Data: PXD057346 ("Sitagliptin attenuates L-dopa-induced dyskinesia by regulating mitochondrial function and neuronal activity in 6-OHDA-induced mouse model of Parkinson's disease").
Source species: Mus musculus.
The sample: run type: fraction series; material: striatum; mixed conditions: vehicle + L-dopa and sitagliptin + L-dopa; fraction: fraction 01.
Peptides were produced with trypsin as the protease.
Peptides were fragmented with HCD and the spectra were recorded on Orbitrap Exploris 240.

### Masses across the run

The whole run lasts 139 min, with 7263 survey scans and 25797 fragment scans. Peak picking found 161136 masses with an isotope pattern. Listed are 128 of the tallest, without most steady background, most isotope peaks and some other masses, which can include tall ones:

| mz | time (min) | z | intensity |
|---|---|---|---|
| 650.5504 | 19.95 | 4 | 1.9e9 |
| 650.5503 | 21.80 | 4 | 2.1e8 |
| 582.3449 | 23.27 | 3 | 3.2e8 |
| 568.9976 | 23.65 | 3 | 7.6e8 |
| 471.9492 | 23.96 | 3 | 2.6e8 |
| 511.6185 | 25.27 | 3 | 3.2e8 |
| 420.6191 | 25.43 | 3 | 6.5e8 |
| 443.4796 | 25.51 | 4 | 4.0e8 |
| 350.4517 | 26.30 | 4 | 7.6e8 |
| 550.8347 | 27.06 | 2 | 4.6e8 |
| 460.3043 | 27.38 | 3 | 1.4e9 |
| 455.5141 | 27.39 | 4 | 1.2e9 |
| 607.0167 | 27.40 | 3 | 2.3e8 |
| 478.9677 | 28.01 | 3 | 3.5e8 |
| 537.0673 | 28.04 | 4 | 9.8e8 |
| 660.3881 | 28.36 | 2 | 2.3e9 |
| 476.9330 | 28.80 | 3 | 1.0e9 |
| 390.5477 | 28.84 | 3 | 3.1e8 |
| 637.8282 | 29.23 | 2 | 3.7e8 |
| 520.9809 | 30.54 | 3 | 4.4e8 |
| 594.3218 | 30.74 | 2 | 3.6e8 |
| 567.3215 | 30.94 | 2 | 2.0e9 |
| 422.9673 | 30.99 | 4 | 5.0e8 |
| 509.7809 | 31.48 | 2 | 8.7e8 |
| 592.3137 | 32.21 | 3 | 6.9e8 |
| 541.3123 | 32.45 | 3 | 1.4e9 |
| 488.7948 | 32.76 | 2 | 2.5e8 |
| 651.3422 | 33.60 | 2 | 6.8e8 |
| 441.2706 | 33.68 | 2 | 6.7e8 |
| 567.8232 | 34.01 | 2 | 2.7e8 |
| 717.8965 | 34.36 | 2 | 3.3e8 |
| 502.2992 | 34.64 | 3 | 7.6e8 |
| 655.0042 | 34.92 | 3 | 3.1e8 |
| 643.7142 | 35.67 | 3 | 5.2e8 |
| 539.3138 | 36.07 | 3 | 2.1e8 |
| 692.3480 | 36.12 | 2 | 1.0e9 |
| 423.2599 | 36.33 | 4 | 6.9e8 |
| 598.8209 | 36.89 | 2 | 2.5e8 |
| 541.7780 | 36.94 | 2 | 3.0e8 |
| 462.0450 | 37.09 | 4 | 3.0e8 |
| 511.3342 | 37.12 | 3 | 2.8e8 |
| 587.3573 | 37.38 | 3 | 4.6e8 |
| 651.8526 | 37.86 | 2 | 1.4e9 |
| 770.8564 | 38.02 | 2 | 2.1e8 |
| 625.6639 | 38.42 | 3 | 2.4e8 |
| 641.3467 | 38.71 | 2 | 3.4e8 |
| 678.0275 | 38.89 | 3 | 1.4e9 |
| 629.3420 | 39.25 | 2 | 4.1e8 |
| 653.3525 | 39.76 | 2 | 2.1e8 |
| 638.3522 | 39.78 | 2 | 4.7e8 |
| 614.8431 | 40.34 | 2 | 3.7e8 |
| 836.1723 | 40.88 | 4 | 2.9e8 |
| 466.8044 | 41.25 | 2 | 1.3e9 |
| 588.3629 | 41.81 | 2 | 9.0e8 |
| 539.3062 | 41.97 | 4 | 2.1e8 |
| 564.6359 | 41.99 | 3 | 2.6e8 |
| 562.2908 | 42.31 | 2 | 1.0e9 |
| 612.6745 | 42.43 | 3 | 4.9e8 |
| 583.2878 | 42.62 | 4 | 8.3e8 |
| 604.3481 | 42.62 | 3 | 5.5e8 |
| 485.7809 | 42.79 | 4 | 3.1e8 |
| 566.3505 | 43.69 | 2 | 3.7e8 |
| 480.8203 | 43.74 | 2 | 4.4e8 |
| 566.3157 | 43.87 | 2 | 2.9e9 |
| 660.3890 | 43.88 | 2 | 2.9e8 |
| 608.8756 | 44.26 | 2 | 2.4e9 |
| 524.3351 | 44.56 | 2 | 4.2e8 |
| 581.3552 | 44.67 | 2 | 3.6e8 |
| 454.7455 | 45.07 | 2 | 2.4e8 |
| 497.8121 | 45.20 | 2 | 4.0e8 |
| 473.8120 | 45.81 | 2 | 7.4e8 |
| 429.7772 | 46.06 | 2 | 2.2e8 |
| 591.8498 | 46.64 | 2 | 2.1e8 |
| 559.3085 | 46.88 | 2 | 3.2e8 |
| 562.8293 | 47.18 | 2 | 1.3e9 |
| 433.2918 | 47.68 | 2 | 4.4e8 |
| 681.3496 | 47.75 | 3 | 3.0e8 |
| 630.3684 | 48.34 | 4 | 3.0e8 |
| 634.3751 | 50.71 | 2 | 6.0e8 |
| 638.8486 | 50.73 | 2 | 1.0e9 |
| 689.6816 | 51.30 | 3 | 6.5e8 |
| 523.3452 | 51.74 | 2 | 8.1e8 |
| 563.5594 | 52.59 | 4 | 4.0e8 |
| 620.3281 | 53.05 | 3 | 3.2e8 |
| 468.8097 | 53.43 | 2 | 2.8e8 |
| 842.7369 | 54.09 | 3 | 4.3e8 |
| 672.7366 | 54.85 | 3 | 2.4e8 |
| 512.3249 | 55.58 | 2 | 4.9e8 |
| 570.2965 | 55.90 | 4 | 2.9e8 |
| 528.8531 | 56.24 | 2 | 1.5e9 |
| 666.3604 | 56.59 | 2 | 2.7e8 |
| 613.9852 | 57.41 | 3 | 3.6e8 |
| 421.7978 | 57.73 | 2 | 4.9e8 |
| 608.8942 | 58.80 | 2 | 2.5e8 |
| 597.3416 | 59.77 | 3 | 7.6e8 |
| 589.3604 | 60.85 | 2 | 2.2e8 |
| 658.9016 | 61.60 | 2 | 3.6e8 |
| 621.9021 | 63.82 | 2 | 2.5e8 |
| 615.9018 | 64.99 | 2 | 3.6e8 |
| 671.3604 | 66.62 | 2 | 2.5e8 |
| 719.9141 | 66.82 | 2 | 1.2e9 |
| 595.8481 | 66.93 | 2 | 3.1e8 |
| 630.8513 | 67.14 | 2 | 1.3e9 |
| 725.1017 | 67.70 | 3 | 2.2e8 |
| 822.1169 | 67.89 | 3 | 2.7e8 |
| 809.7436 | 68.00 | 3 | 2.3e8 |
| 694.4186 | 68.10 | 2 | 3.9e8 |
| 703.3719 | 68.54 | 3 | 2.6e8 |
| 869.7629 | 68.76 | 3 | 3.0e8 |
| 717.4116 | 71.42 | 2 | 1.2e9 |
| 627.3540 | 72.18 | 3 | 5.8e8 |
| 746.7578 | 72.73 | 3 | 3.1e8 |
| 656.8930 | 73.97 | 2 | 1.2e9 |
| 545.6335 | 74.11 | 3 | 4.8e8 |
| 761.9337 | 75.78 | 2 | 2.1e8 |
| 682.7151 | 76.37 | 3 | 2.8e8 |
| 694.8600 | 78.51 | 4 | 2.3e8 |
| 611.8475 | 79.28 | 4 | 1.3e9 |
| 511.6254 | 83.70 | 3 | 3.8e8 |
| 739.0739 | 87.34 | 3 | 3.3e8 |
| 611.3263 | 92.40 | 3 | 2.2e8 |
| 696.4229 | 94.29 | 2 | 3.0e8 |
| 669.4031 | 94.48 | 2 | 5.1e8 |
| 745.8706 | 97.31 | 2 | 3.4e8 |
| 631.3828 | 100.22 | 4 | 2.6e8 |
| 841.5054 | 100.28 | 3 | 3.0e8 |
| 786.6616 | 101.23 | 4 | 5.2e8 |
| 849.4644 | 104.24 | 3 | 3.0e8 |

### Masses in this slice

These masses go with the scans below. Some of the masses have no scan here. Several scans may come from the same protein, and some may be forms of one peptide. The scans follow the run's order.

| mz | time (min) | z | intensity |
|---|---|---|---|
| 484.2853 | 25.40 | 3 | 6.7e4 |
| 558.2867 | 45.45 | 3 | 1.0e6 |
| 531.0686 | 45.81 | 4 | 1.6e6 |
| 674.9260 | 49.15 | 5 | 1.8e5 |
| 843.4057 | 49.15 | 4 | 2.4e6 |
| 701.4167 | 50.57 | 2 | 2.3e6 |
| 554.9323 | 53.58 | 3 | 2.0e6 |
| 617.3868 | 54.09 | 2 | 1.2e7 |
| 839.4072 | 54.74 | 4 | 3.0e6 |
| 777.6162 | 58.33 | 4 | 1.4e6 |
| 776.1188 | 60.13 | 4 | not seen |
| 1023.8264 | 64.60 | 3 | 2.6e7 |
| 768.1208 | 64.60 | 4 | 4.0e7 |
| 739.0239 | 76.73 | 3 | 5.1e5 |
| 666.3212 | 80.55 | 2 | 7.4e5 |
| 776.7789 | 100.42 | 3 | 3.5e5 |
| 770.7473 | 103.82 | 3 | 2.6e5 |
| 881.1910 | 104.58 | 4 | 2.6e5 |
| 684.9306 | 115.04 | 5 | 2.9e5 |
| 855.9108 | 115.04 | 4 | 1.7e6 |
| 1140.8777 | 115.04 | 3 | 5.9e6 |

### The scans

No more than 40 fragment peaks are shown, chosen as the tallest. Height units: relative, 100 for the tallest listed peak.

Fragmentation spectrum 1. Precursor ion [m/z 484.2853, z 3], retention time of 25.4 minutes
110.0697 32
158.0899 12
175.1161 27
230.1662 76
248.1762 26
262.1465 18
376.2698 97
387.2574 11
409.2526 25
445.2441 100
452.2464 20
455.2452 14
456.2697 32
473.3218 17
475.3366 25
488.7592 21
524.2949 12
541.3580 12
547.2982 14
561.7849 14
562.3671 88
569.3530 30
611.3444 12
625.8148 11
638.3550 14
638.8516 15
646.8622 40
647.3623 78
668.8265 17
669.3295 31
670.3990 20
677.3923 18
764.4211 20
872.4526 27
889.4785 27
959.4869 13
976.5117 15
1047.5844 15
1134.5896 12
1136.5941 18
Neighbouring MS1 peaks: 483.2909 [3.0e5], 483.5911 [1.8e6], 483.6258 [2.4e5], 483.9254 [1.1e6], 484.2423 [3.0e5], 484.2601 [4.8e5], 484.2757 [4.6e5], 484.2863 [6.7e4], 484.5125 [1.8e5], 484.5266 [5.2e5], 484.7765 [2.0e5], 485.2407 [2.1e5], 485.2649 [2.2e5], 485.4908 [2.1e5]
Assignment: (+229.16)-SRLTSDSVK(+229.16)
Estimated probability: 0.99
Close rivals: none
Matched peaks: 230.1662 (whole tag), 376.2698 (y1), 445.2441 (b6^2), 456.2697 (b2-NH3), 475.3366 (y2), 488.7592 (b7^2), 562.3671 (y3), 569.3530 (b3-NH3), 670.3990 (b4-NH3), 677.3923 (y4), 764.4211 (y5), 872.4526 (b6-NH3), 889.4785 (b6), 959.4869 (b7-NH3), 976.5117 (b7)

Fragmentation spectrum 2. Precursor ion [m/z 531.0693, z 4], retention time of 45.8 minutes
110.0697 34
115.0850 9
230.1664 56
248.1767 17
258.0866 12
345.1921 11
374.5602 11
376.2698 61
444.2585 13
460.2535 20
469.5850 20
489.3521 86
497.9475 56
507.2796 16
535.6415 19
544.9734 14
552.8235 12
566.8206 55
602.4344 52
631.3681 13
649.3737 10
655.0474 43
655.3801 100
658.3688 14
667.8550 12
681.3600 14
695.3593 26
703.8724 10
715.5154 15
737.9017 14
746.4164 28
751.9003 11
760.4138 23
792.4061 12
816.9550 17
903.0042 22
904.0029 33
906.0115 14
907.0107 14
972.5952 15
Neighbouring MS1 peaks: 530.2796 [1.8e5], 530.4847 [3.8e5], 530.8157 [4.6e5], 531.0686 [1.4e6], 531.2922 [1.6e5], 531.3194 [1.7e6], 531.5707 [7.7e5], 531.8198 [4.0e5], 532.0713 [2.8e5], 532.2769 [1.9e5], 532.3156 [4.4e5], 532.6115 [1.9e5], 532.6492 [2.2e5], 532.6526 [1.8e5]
Assignment: (+229.16)-GYREGK(+229.16)PC(+57.02)IIIK(+229.16)
Estimated probability: 0.99
Close rivals: none
Matched peaks: 230.1664 (whole tag), 258.0866 (internal-PC(+57.02)), 376.2698 (y1), 469.5850 (b8^3), 489.3521 (y2), 507.2796 (b9^3), 544.9734 (b10^3), 566.8206 (b6-NH3^2), 602.4344 (y3), 695.3593 (b8-NH3^2), 703.8724 (b8^2), 715.5154 (y4), 751.9003 (b9-NH3^2), 760.4138 (b9^2), 792.4061 (b5), 816.9550 (b10^2), 972.5952 (y6)

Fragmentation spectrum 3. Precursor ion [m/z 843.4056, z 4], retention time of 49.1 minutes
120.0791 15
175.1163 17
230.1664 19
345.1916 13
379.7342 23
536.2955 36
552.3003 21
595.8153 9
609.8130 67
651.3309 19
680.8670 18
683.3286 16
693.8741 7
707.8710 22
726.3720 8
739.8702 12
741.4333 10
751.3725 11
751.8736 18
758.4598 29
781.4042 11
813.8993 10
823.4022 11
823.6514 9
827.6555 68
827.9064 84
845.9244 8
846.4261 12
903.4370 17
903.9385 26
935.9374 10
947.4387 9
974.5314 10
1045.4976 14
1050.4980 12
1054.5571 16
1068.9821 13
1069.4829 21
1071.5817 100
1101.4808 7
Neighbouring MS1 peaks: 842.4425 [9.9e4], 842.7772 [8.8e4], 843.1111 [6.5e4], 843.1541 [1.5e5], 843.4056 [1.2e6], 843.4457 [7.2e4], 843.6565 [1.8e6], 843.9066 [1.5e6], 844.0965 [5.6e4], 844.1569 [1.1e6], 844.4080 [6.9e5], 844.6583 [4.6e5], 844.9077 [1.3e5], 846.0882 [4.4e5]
Assignment: (+229.16)-DSAQK(+229.16)DDM(+15.99)IFEDC(+57.02)GNVPSEPK(+229.16)ER
Estimated probability: 0.90
Close rivals: none
Matched peaks: 120.0791 (imm F), 175.1163 (y1), 230.1664 (whole tag), 345.1916 (b1), 379.7342 (y4^2), 536.2955 (y7^2), 552.3003 (b6^2), 609.8130 (b7^2), 683.3286 (b8^2), 739.8702 (b9^2), 741.4333 (y4-NH3), 751.3725 (y11^2), 751.8736 (y11^2 isotope), 758.4598 (y4), 974.5314 (y6), 1054.5571 (y7-NH3), 1071.5817 (y7)

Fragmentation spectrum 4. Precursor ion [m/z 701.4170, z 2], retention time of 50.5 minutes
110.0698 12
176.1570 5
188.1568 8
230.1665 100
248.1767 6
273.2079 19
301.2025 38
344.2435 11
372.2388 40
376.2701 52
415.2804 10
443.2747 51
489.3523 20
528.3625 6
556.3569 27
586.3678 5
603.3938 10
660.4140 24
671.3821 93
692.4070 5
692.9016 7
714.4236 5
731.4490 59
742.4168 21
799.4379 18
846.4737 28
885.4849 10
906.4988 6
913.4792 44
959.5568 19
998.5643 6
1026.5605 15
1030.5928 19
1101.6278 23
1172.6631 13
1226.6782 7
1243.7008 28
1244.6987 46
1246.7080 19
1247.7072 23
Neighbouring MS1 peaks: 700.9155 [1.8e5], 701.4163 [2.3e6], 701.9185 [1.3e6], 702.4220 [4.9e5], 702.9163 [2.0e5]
Assignment: (+229.16)-AAALDAGNIK(+229.16)
Estimated probability: 0.99
Close rivals: none
Matched peaks: 230.1665 (whole tag), 273.2079 (a1), 301.2025 (b1), 344.2435 (a2), 372.2388 (b2), 376.2701 (y1), 415.2804 (a3), 443.2747 (b3), 489.3523 (y2), 528.3625 (a4), 556.3569 (b4), 586.3678 (y3-NH3), 603.3938 (y3), 660.4140 (y4), 671.3821 (b5), 692.4070 (prec-H2O^2), 692.9016 (prec-NH3^2), 714.4236 (y5-NH3), 731.4490 (y5), 742.4168 (b6), 799.4379 (b7), 846.4737 (y6), 885.4849 (a8), 913.4792 (b8), 959.5568 (y7), 998.5643 (a9), 1026.5605 (b9), 1030.5928 (y8), 1101.6278 (y9)

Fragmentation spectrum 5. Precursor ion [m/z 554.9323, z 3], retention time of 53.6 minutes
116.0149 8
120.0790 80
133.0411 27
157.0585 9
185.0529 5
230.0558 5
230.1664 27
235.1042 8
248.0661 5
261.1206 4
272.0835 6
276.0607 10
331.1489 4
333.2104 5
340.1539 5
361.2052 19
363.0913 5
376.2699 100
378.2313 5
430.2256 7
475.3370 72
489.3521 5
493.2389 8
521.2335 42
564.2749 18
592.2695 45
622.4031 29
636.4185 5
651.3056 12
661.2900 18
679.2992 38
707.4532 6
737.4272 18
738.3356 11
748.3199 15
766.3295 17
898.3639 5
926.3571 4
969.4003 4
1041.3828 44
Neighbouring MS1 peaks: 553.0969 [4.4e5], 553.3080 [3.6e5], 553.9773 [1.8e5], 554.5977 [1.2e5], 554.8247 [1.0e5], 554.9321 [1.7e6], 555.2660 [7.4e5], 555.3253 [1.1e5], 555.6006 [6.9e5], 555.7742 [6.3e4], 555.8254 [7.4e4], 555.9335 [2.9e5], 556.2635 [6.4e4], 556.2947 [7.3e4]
Assignment: (+229.16)-MC(+57.02)ASSC(+57.02)DFVK(+229.16)
Estimated probability: 0.99
Close rivals: none
Matched peaks: 120.0790 (imm F), 133.0411 (imm C(cam)), 230.0558 (internal-SC(+57.02)-H2O), 230.1664 (whole tag), 248.0661 (internal-SC(+57.02)), 276.0607 (internal-C(+57.02)D), 333.2104 (a1), 361.2052 (b1), 363.0913 (internal-SC(+57.02)D), 376.2699 (y1), 475.3370 (y2), 493.2389 (a2), 521.2335 (b2), 564.2749 (a3), 592.2695 (b3), 622.4031 (y3), 651.3056 (a4), 661.2900 (b4-H2O), 679.2992 (b4), 737.4272 (y4), 738.3356 (a5), 748.3199 (b5-H2O), 766.3295 (b5), 898.3639 (a6), 926.3571 (b6), 1041.3828 (b7)

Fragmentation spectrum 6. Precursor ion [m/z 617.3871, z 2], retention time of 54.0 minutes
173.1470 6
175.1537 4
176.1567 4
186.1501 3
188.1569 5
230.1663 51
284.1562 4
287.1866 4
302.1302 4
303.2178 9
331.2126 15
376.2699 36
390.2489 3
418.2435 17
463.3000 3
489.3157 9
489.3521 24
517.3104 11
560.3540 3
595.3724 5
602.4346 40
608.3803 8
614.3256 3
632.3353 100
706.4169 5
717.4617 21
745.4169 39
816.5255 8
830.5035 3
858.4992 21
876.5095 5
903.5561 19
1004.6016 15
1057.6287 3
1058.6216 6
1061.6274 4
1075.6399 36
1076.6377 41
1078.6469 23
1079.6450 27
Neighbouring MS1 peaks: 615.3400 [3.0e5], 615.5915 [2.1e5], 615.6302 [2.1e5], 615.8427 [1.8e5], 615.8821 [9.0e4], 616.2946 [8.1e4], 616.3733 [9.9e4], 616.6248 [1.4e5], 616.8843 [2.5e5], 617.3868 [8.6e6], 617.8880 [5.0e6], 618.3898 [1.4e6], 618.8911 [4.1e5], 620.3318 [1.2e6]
Assignment: (+229.16)-TSVDIIK(+229.16)
Estimated probability: 0.95
Close rivals: (+229.16)-TSVDILK(+229.16) - 0.05
Matched peaks (top candidate): 230.1663 (whole tag), 302.1302 (internal-SVD), 303.2178 (a1), 331.2126 (b1), 376.2699 (y1), 390.2489 (a2), 418.2435 (b2), 489.3157 (a3), 489.3521 (y2), 517.3104 (b3), 602.4346 (y3), 608.3803 (prec-H2O^2), 614.3256 (b4-H2O), 632.3353 (b4), 717.4617 (y4), 745.4169 (b5), 816.5255 (y5), 830.5035 (a6), 858.4992 (b6), 903.5561 (y6)

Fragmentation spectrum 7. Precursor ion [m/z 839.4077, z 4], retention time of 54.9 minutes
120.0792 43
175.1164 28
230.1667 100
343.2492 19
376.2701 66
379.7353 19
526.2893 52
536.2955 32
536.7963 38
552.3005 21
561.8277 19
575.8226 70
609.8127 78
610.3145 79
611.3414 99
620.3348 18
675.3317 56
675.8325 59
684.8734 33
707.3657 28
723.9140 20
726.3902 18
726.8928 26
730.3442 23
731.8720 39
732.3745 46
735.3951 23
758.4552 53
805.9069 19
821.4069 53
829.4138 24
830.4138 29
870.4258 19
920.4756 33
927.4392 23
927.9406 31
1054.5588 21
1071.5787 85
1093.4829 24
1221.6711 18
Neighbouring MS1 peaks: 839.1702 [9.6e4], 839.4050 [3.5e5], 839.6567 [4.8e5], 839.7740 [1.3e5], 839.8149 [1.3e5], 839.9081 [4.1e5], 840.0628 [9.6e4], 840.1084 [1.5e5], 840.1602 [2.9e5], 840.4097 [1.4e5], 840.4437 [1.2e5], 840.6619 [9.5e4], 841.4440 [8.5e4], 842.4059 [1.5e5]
Against scan 3, this peptide measures about 15.99 Da lighter. Recurring here: that scan's b6^2, b7^2, y1, y4, y4^2, y7 and y7^2. Shifted by that mass, divided by the ion's charge: scan 3's b8^2 to 675.3317, b9^2 to 731.8720.
Assignment: (+229.16)-DSAQK(+229.16)DDMIFEDC(+57.02)GNVPSEPK(+229.16)ER
Estimated probability: 0.90
Close rivals: none
Matched peaks: 120.0792 (imm F), 175.1164 (y1), 230.1667 (whole tag), 379.7353 (y4^2), 536.2955 (y7^2), 536.7963 (y7^2 isotope), 552.3005 (b6^2), 609.8127 (b7^2), 610.3145 (b7^2 isotope), 675.3317 (b8^2), 675.8325 (b8^2 isotope), 731.8720 (b9^2), 732.3745 (b9^2 isotope), 758.4552 (y4), 927.4392 (b12^2), 927.9406 (b12^2 isotope), 1054.5588 (y7-NH3), 1071.5787 (y7)

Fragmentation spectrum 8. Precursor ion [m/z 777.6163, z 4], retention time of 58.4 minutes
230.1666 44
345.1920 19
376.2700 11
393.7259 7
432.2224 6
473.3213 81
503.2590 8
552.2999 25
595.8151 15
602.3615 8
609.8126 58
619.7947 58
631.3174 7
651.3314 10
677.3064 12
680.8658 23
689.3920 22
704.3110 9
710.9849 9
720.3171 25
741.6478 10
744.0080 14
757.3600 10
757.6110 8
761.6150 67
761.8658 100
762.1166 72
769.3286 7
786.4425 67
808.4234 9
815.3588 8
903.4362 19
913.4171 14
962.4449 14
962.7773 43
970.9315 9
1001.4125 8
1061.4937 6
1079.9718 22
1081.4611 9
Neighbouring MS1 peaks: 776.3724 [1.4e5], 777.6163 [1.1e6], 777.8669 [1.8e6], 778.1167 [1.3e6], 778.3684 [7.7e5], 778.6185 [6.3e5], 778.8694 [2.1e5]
Compared with scan 3, this peptide measures about 263.16 Da lighter. Shared peaks include scan 3's b1, b6^2 and b7^2.
Assignment: (+229.16)-DSAQK(+229.16)DDM(+15.99)IFEDC(+57.02)GNVPSEPK(+229.16), carrying a sodium ion in place of a proton (+21.982 Da) at an undetermined site
Estimated probability: 0.90
Close rivals: none
Matched peaks: 230.1666 (whole tag), 345.1920 (b1), 376.2700 (y1), 393.7259 (y5^2), 432.2224 (b2), 473.3213 (y2), 503.2590 (b3), 552.2999 (b6^2), 602.3615 (y3), 609.8126 (b7^2), 631.3174 (b4), 677.3064 (y10^2), 689.3920 (y4), 761.6150 (prec-CH4SO^4), 761.8658 (prec-CH4SO^4 isotope), 762.1166 (prec-CH4SO^4 2nd isotope), 786.4425 (y5), 815.3588 (y12^2)

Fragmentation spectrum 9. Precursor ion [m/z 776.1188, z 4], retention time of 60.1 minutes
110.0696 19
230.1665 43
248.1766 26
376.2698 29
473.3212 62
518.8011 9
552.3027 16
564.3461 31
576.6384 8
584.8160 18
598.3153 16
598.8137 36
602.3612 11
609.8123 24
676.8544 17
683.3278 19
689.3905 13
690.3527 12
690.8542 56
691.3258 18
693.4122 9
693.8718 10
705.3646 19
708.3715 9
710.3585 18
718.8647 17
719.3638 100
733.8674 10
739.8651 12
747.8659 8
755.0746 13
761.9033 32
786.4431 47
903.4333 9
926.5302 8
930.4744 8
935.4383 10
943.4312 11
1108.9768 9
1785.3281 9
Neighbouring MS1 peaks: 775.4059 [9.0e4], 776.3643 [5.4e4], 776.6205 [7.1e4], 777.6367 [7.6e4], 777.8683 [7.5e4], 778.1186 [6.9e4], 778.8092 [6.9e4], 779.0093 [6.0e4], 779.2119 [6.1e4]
Against scan 8, this peptide measures about 5.99 Da lighter. Recurring here: scan 8's b6^2, b7^2, y1, y2, y3, y4 and y5.
Assignment: (+229.16)-DSAQK(+229.16)DDM(+31.99)IFEDC(+57.02)GNVPSEPK(+229.16)
Estimated probability: 0.90
Close rivals: none
Matched peaks: 230.1665 (whole tag), 376.2698 (y1), 473.3212 (y2), 552.3027 (b6^2), 602.3612 (y3), 609.8123 (b7^2), 689.3905 (y4), 691.3258 (b8^2), 747.8659 (b9^2), 786.4431 (y5), 943.4312 (b12^2), 1108.9768 (b15^2)

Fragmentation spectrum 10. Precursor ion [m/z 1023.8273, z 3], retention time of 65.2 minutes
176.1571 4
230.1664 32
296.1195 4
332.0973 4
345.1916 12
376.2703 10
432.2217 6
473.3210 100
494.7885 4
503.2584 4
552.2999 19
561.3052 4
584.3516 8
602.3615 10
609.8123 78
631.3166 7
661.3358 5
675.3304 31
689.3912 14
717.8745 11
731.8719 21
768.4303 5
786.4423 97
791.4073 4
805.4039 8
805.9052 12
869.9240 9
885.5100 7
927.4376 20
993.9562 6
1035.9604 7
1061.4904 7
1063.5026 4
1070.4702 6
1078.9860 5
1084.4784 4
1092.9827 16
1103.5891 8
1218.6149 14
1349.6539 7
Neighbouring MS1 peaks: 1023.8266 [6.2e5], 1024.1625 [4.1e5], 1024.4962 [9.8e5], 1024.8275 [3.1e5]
Relative to scan 9, this peptide measures about 31.99 Da lighter. Recurring here: scan 9's b6^2, b7^2, y1, y2, y3, y4 and y5. Moved by the same mass, divided by the ion's charge: scan 9's b8^2 to 675.3304, b9^2 to 731.8719, b12^2 to 927.4376, b15^2 to 1092.9827.
Assignment: (+229.16)-DSAQK(+229.16)DDMIFEDC(+57.02)GNVPSEPK(+229.16)
Estimated probability: 0.99
Close rivals: none
Matched peaks: 230.1664 (whole tag), 332.0973 (internal-C(+57.02)GN), 345.1916 (b1), 376.2703 (y1), 432.2217 (b2), 473.3210 (y2), 494.7885 (b5^2), 503.2584 (b3), 552.2999 (b6^2), 584.3516 (y3-H2O), 602.3615 (y3), 609.8123 (b7^2), 631.3166 (b4), 675.3304 (b8^2), 689.3912 (y4), 731.8719 (b9^2), 768.4303 (y5-H2O), 786.4423 (y5), 805.4039 (b10^2), 805.9052 (b10^2 isotope), 869.9240 (b11^2), 885.5100 (y6), 927.4376 (b12^2), 1035.9604 (b14^2), 1084.4784 (b15-NH3^2), 1092.9827 (b15^2), 1103.5891 (b6), 1218.6149 (b7), 1349.6539 (b8)

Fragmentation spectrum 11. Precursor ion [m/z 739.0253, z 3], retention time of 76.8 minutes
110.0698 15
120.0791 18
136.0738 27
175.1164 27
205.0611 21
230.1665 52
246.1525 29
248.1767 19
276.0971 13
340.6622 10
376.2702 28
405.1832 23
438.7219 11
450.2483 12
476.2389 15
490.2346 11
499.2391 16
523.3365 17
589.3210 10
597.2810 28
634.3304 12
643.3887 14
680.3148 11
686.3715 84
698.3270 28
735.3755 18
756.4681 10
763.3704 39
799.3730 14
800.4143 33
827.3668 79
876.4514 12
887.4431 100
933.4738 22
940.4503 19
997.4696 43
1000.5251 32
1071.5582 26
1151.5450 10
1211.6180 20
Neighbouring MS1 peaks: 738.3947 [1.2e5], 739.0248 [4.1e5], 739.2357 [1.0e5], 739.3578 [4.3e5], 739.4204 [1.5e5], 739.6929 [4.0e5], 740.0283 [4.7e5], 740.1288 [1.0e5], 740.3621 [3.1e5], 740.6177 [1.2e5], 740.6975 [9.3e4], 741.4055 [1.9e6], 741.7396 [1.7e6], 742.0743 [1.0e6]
Assignment: (+229.16)-YGM(+15.99)TEIGM(+15.99)ALSNPLTEAR
Estimated probability: 0.99
Close rivals: none
Matched peaks: 136.0738 (imm Y), 175.1164 (y1), 205.0611 (internal-GM(+15.99)), 230.1665 (whole tag), 246.1525 (y2), 276.0971 (internal-GM(+15.99)A), 450.2483 (b2), 476.2389 (y4), 589.3210 (y5), 597.2810 (b3), 634.3304 (b4-CH4SO), 680.3148 (b4-H2O), 686.3715 (y6), 698.3270 (b4), 763.3704 (b5-CH4SO), 799.3730 (a5), 800.4143 (y7), 827.3668 (b5), 876.4514 (b6-CH4SO), 887.4431 (y8), 933.4738 (b7-CH4SO), 940.4503 (b6), 997.4696 (b7), 1000.5251 (y9), 1071.5582 (y10), 1151.5450 (b9-CH4SO), 1211.6180 (y12-CH4SO)

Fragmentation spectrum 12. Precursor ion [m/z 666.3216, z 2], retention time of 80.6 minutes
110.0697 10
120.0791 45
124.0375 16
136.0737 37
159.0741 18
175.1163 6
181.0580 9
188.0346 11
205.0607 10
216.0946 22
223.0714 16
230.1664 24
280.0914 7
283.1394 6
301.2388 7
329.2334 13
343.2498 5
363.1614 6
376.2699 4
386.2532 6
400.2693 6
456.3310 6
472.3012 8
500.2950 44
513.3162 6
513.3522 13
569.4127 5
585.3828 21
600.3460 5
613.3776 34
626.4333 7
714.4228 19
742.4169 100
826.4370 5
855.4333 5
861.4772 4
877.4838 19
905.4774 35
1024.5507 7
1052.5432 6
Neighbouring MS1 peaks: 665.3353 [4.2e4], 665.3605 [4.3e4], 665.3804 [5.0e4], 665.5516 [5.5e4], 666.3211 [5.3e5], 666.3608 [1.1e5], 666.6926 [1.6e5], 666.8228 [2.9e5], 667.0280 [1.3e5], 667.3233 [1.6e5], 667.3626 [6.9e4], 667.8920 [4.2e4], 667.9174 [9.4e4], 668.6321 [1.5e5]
Assignment: (+229.16)-VGNIEYFGM(+15.99)G
Estimated probability: 0.99
Close rivals: none
Matched peaks: 120.0791 (imm F), 136.0737 (imm Y), 159.0741 (y2-CH4SO), 205.0607 (y2-H2O), 216.0946 (y3-CH4SO), 223.0714 (y2), 230.1664 (whole tag), 280.0914 (y3), 301.2388 (a1), 329.2334 (b1), 363.1614 (y4-CH4SO), 386.2532 (b2), 472.3012 (a3), 500.2950 (b3), 585.3828 (a4), 613.3776 (b4), 714.4228 (a5), 742.4169 (b5), 877.4838 (a6), 905.4774 (b6), 1024.5507 (a7), 1052.5432 (b7)

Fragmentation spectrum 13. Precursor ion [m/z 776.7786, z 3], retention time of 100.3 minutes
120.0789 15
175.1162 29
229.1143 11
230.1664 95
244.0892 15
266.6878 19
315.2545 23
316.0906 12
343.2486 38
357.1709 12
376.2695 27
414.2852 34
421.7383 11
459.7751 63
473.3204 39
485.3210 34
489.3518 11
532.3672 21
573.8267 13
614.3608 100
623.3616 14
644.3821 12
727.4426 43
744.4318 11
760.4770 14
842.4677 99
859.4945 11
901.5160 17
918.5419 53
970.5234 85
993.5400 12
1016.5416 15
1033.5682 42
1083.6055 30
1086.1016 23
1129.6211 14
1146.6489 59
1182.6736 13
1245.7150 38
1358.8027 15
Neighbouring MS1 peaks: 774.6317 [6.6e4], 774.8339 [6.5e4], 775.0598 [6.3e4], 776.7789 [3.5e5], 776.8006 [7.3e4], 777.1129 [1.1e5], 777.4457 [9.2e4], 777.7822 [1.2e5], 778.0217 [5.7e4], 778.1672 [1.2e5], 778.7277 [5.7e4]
Assignment: (+229.16)-LAAELDQLVIDSAVEK(+229.16)R
Estimated probability: 0.99
Close rivals: none
Matched peaks: 175.1162 (y1), 229.1143 (internal-LD), 230.1664 (whole tag), 244.0892 (internal-DQ), 266.6878 (y2^2), 315.2545 (a1), 343.2486 (b1), 357.1709 (internal-LDQ), 414.2852 (b2), 459.7751 (y6^2), 485.3210 (b3), 532.3672 (y2), 573.8267 (y8^2), 614.3608 (b4), 623.3616 (y9^2), 644.3821 (y3-NH3), 727.4426 (b5), 760.4770 (y4), 842.4677 (b6), 901.5160 (y6-NH3), 918.5419 (y6), 970.5234 (b7), 993.5400 (y16^2), 1016.5416 (y7-NH3), 1033.5682 (y7), 1083.6055 (b8), 1129.6211 (y8-NH3), 1146.6489 (y8), 1182.6736 (b9), 1245.7150 (y9), 1358.8027 (y10)

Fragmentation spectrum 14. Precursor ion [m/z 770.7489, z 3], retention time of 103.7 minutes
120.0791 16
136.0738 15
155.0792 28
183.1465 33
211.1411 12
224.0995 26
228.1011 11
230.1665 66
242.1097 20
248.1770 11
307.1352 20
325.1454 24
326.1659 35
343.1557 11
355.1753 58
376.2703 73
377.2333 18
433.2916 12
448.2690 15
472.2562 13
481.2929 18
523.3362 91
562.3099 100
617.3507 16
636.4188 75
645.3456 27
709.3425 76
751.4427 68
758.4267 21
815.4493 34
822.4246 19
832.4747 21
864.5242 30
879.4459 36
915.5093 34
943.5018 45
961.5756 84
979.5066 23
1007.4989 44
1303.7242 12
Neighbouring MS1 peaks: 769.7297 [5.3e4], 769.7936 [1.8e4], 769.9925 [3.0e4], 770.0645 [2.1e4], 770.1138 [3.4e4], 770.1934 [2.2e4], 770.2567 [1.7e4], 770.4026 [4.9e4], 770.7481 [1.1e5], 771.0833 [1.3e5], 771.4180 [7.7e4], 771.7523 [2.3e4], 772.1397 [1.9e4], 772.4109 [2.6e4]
Assignment: (+229.16)-FANM(+15.99)LGQPGSTPLDLFK(+229.16)
Estimated probability: 0.99
Close rivals: none
Matched peaks: 120.0791 (imm F), 155.0792 (internal-PG), 183.1465 (internal-PL-CO), 211.1411 (internal-PL), 224.0995 (internal-PGS-H2O), 230.1665 (whole tag), 242.1097 (internal-PGS), 326.1659 (internal-PLD), 343.1557 (internal-PGST), 376.2703 (y1), 377.2333 (b1), 448.2690 (b2), 481.2929 (y6^2), 523.3362 (y2), 562.3099 (b3), 636.4188 (y3), 645.3456 (b4-CH4SO), 709.3425 (b4), 751.4427 (y4), 758.4267 (b5-CH4SO), 815.4493 (b6-CH4SO), 822.4246 (b5), 864.5242 (y5), 879.4459 (b6), 943.5018 (b7-CH4SO), 961.5756 (y6), 979.5066 (a7), 1007.4989 (b7), 1303.7242 (y10)

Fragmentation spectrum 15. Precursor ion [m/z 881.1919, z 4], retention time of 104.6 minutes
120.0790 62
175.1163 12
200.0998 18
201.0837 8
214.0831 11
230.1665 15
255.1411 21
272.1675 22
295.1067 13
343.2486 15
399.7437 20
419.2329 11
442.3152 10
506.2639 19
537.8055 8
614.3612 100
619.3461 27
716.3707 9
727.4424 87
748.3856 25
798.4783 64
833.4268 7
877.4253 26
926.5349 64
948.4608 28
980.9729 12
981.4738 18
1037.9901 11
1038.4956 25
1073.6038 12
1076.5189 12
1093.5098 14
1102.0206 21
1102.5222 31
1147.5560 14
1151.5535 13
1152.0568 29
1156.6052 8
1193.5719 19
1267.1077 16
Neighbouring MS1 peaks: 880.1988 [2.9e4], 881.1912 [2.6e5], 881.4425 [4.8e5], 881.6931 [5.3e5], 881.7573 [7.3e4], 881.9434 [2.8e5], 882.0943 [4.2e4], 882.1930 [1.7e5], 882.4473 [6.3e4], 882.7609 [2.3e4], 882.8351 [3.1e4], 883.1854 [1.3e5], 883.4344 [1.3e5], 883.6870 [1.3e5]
Assignment: (+229.16)-IVGDLAQFM(+15.99)VQNGLSRAEAEAQAEELSFPR
Estimated probability: 0.99
Close rivals: none
Matched peaks: 120.0790 (imm F), 175.1163 (y1), 200.0998 (internal-AQ), 201.0837 (internal-AE), 230.1665 (whole tag), 255.1411 (y2-NH3), 272.1675 (y2), 295.1067 (internal-FM(+15.99)), 343.2486 (b1), 419.2329 (y3), 442.3152 (b2), 506.2639 (y4), 614.3612 (b4), 619.3461 (y5), 727.4424 (b5), 748.3856 (y6), 798.4783 (b6), 877.4253 (y7), 926.5349 (b7), 948.4608 (y8), 980.9729 (y18^2), 981.4738 (y18^2 isotope), 1037.9901 (y19^2), 1038.4956 (y19^2 isotope), 1073.6038 (b8), 1076.5189 (y9), 1093.5098 (y20-NH3^2), 1102.0206 (y20^2), 1102.5222 (y20^2 isotope), 1147.5560 (y10), 1151.5535 (y21^2), 1152.0568 (y21^2 isotope)

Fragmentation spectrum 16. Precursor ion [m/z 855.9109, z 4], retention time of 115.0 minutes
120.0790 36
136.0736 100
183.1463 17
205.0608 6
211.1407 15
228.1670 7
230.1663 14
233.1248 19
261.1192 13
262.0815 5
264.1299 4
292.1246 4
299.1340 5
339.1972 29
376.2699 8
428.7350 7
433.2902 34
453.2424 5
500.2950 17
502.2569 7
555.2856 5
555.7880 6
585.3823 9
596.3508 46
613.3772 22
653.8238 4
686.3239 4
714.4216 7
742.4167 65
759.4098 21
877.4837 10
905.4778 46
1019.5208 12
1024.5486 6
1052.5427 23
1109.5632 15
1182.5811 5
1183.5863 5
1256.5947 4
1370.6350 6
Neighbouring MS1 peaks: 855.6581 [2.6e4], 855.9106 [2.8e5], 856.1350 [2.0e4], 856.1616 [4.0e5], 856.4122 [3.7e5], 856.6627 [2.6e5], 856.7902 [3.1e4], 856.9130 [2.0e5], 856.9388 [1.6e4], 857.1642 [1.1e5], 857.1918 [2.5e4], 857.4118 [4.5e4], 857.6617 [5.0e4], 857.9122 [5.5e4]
Compared with scan 12, this peptide measures about 2088.99 Da heavier. The peaks in common include scan 12's b3, b4, b5, b6 and b7.
Assignment: (+229.16)-VGNIEYFGM(+15.99)GGYYGFPLQYYPYYGK(+229.16)
Estimated probability: 0.99
Close rivals: none
Matched peaks: 120.0790 (imm F), 136.0736 (imm Y), 183.1463 (internal-PL-CO), 205.0608 (internal-GM(+15.99)), 211.1407 (internal-PL), 230.1663 (whole tag), 233.1248 (internal-YP-CO), 261.1192 (internal-YP), 262.0815 (internal-GM(+15.99)G), 264.1299 (internal-QY-CO), 292.1246 (internal-QY), 339.1972 (internal-PLQ), 376.2699 (y1), 428.7350 (y5^2), 433.2902 (y2), 500.2950 (b3), 502.2569 (internal-PLQY), 585.3823 (a4), 596.3508 (y3), 613.3772 (b4), 714.4216 (a5), 742.4167 (b5), 759.4098 (y4), 877.4837 (a6), 905.4778 (b6), 1019.5208 (y6), 1024.5486 (a7), 1052.5427 (b7), 1109.5632 (b8), 1182.5811 (y7), 1183.5863 (y7 isotope), 1256.5947 (b9), 1370.6350 (b11)

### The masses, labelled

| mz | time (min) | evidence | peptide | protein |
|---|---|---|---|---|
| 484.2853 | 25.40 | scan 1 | (+229.16)-SRLTSDSVK(+229.16) | Pc |
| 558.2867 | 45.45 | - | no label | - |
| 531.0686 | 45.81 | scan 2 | (+229.16)-GYREGK(+229.16)PC(+57.02)IIIK(+229.16) | Atp1b1 |
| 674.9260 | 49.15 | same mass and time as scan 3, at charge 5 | (+229.16)-DSAQK(+229.16)DDM(+15.99)IFEDC(+57.02)GNVPSEPK(+229.16)ER | Atp1b1 |
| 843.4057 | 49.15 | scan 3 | (+229.16)-DSAQK(+229.16)DDM(+15.99)IFEDC(+57.02)GNVPSEPK(+229.16)ER | Atp1b1 |
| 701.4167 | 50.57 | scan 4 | (+229.16)-AAALDAGNIK(+229.16) | Prpf40b |
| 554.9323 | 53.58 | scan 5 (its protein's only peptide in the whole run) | (+229.16)-MC(+57.02)ASSC(+57.02)DFVK(+229.16) | Ly6h (rests on one peptide) |
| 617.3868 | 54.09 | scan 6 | (+229.16)-TSVDIIK(+229.16) | Acsf3 (or a close relative) |
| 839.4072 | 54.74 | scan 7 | (+229.16)-DSAQK(+229.16)DDMIFEDC(+57.02)GNVPSEPK(+229.16)ER | Atp1b1 |
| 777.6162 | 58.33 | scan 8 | (+229.16)-DSAQK(+229.16)DDM(+15.99)IFEDC(+57.02)GNVPSEPK(+229.16) and a sodium ion in place of a proton (+21.982 Da), position not fixed by the fragments | Atp1b1 |
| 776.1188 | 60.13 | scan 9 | (+229.16)-DSAQK(+229.16)DDM(+31.99)IFEDC(+57.02)GNVPSEPK(+229.16) | Atp1b1 |
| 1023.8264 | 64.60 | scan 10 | (+229.16)-DSAQK(+229.16)DDMIFEDC(+57.02)GNVPSEPK(+229.16) | Atp1b1 |
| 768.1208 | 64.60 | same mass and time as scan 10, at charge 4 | (+229.16)-DSAQK(+229.16)DDMIFEDC(+57.02)GNVPSEPK(+229.16) | Atp1b1 |
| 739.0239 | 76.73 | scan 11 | (+229.16)-YGM(+15.99)TEIGM(+15.99)ALSNPLTEAR | Acsf3 |
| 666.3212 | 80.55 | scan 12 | (+229.16)-VGNIEYFGM(+15.99)G | Atp1b1 |
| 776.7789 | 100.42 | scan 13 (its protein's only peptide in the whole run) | (+229.16)-LAAELDQLVIDSAVEK(+229.16)R | Acap3 (rests on one peptide) |
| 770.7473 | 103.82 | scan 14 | (+229.16)-FANM(+15.99)LGQPGSTPLDLFK(+229.16) | Prpf40b |
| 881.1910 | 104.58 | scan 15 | (+229.16)-IVGDLAQFM(+15.99)VQNGLSRAEAEAQAEELSFPR | Pc |
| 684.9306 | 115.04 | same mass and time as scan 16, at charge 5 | (+229.16)-VGNIEYFGM(+15.99)GGYYGFPLQYYPYYGK(+229.16) | Atp1b1 |
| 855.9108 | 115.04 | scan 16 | (+229.16)-VGNIEYFGM(+15.99)GGYYGFPLQYYPYYGK(+229.16) | Atp1b1 |
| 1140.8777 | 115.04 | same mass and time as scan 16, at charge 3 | (+229.16)-VGNIEYFGM(+15.99)GGYYGFPLQYYPYYGK(+229.16) | Atp1b1 |

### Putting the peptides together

- Scans 1 and 15: 2 peptides of Pyruvate carboxylase, mitochondrial (Pc, Q05920). These scans cover residues 289-297 and 913-942 of its 1178 residues.
- Scans 2, 3, 7, 8, 9, 10, 12 and 16: 5 peptides of Sodium/potassium-transporting ATPase subunit beta-1 (Atp1b1, P14094). These scans cover residues 114-136, 168-179 and 225-249 of its 304 residues.
- Scans 4 and 14: 2 peptides of Pre-mRNA-processing factor 40 homolog B (Prpf40b, Q80W14). These scans cover residues 529-545 and 592-601 of its 870 residues.
- Scans 6 and 11: 2 peptides of Malonate--CoA ligase ACSF3, mitochondrial (Acsf3, Q3URE1). These scans cover residues 355-372 and 470-476 of its 583 residues. 1 of the peptides could also come from a close relative.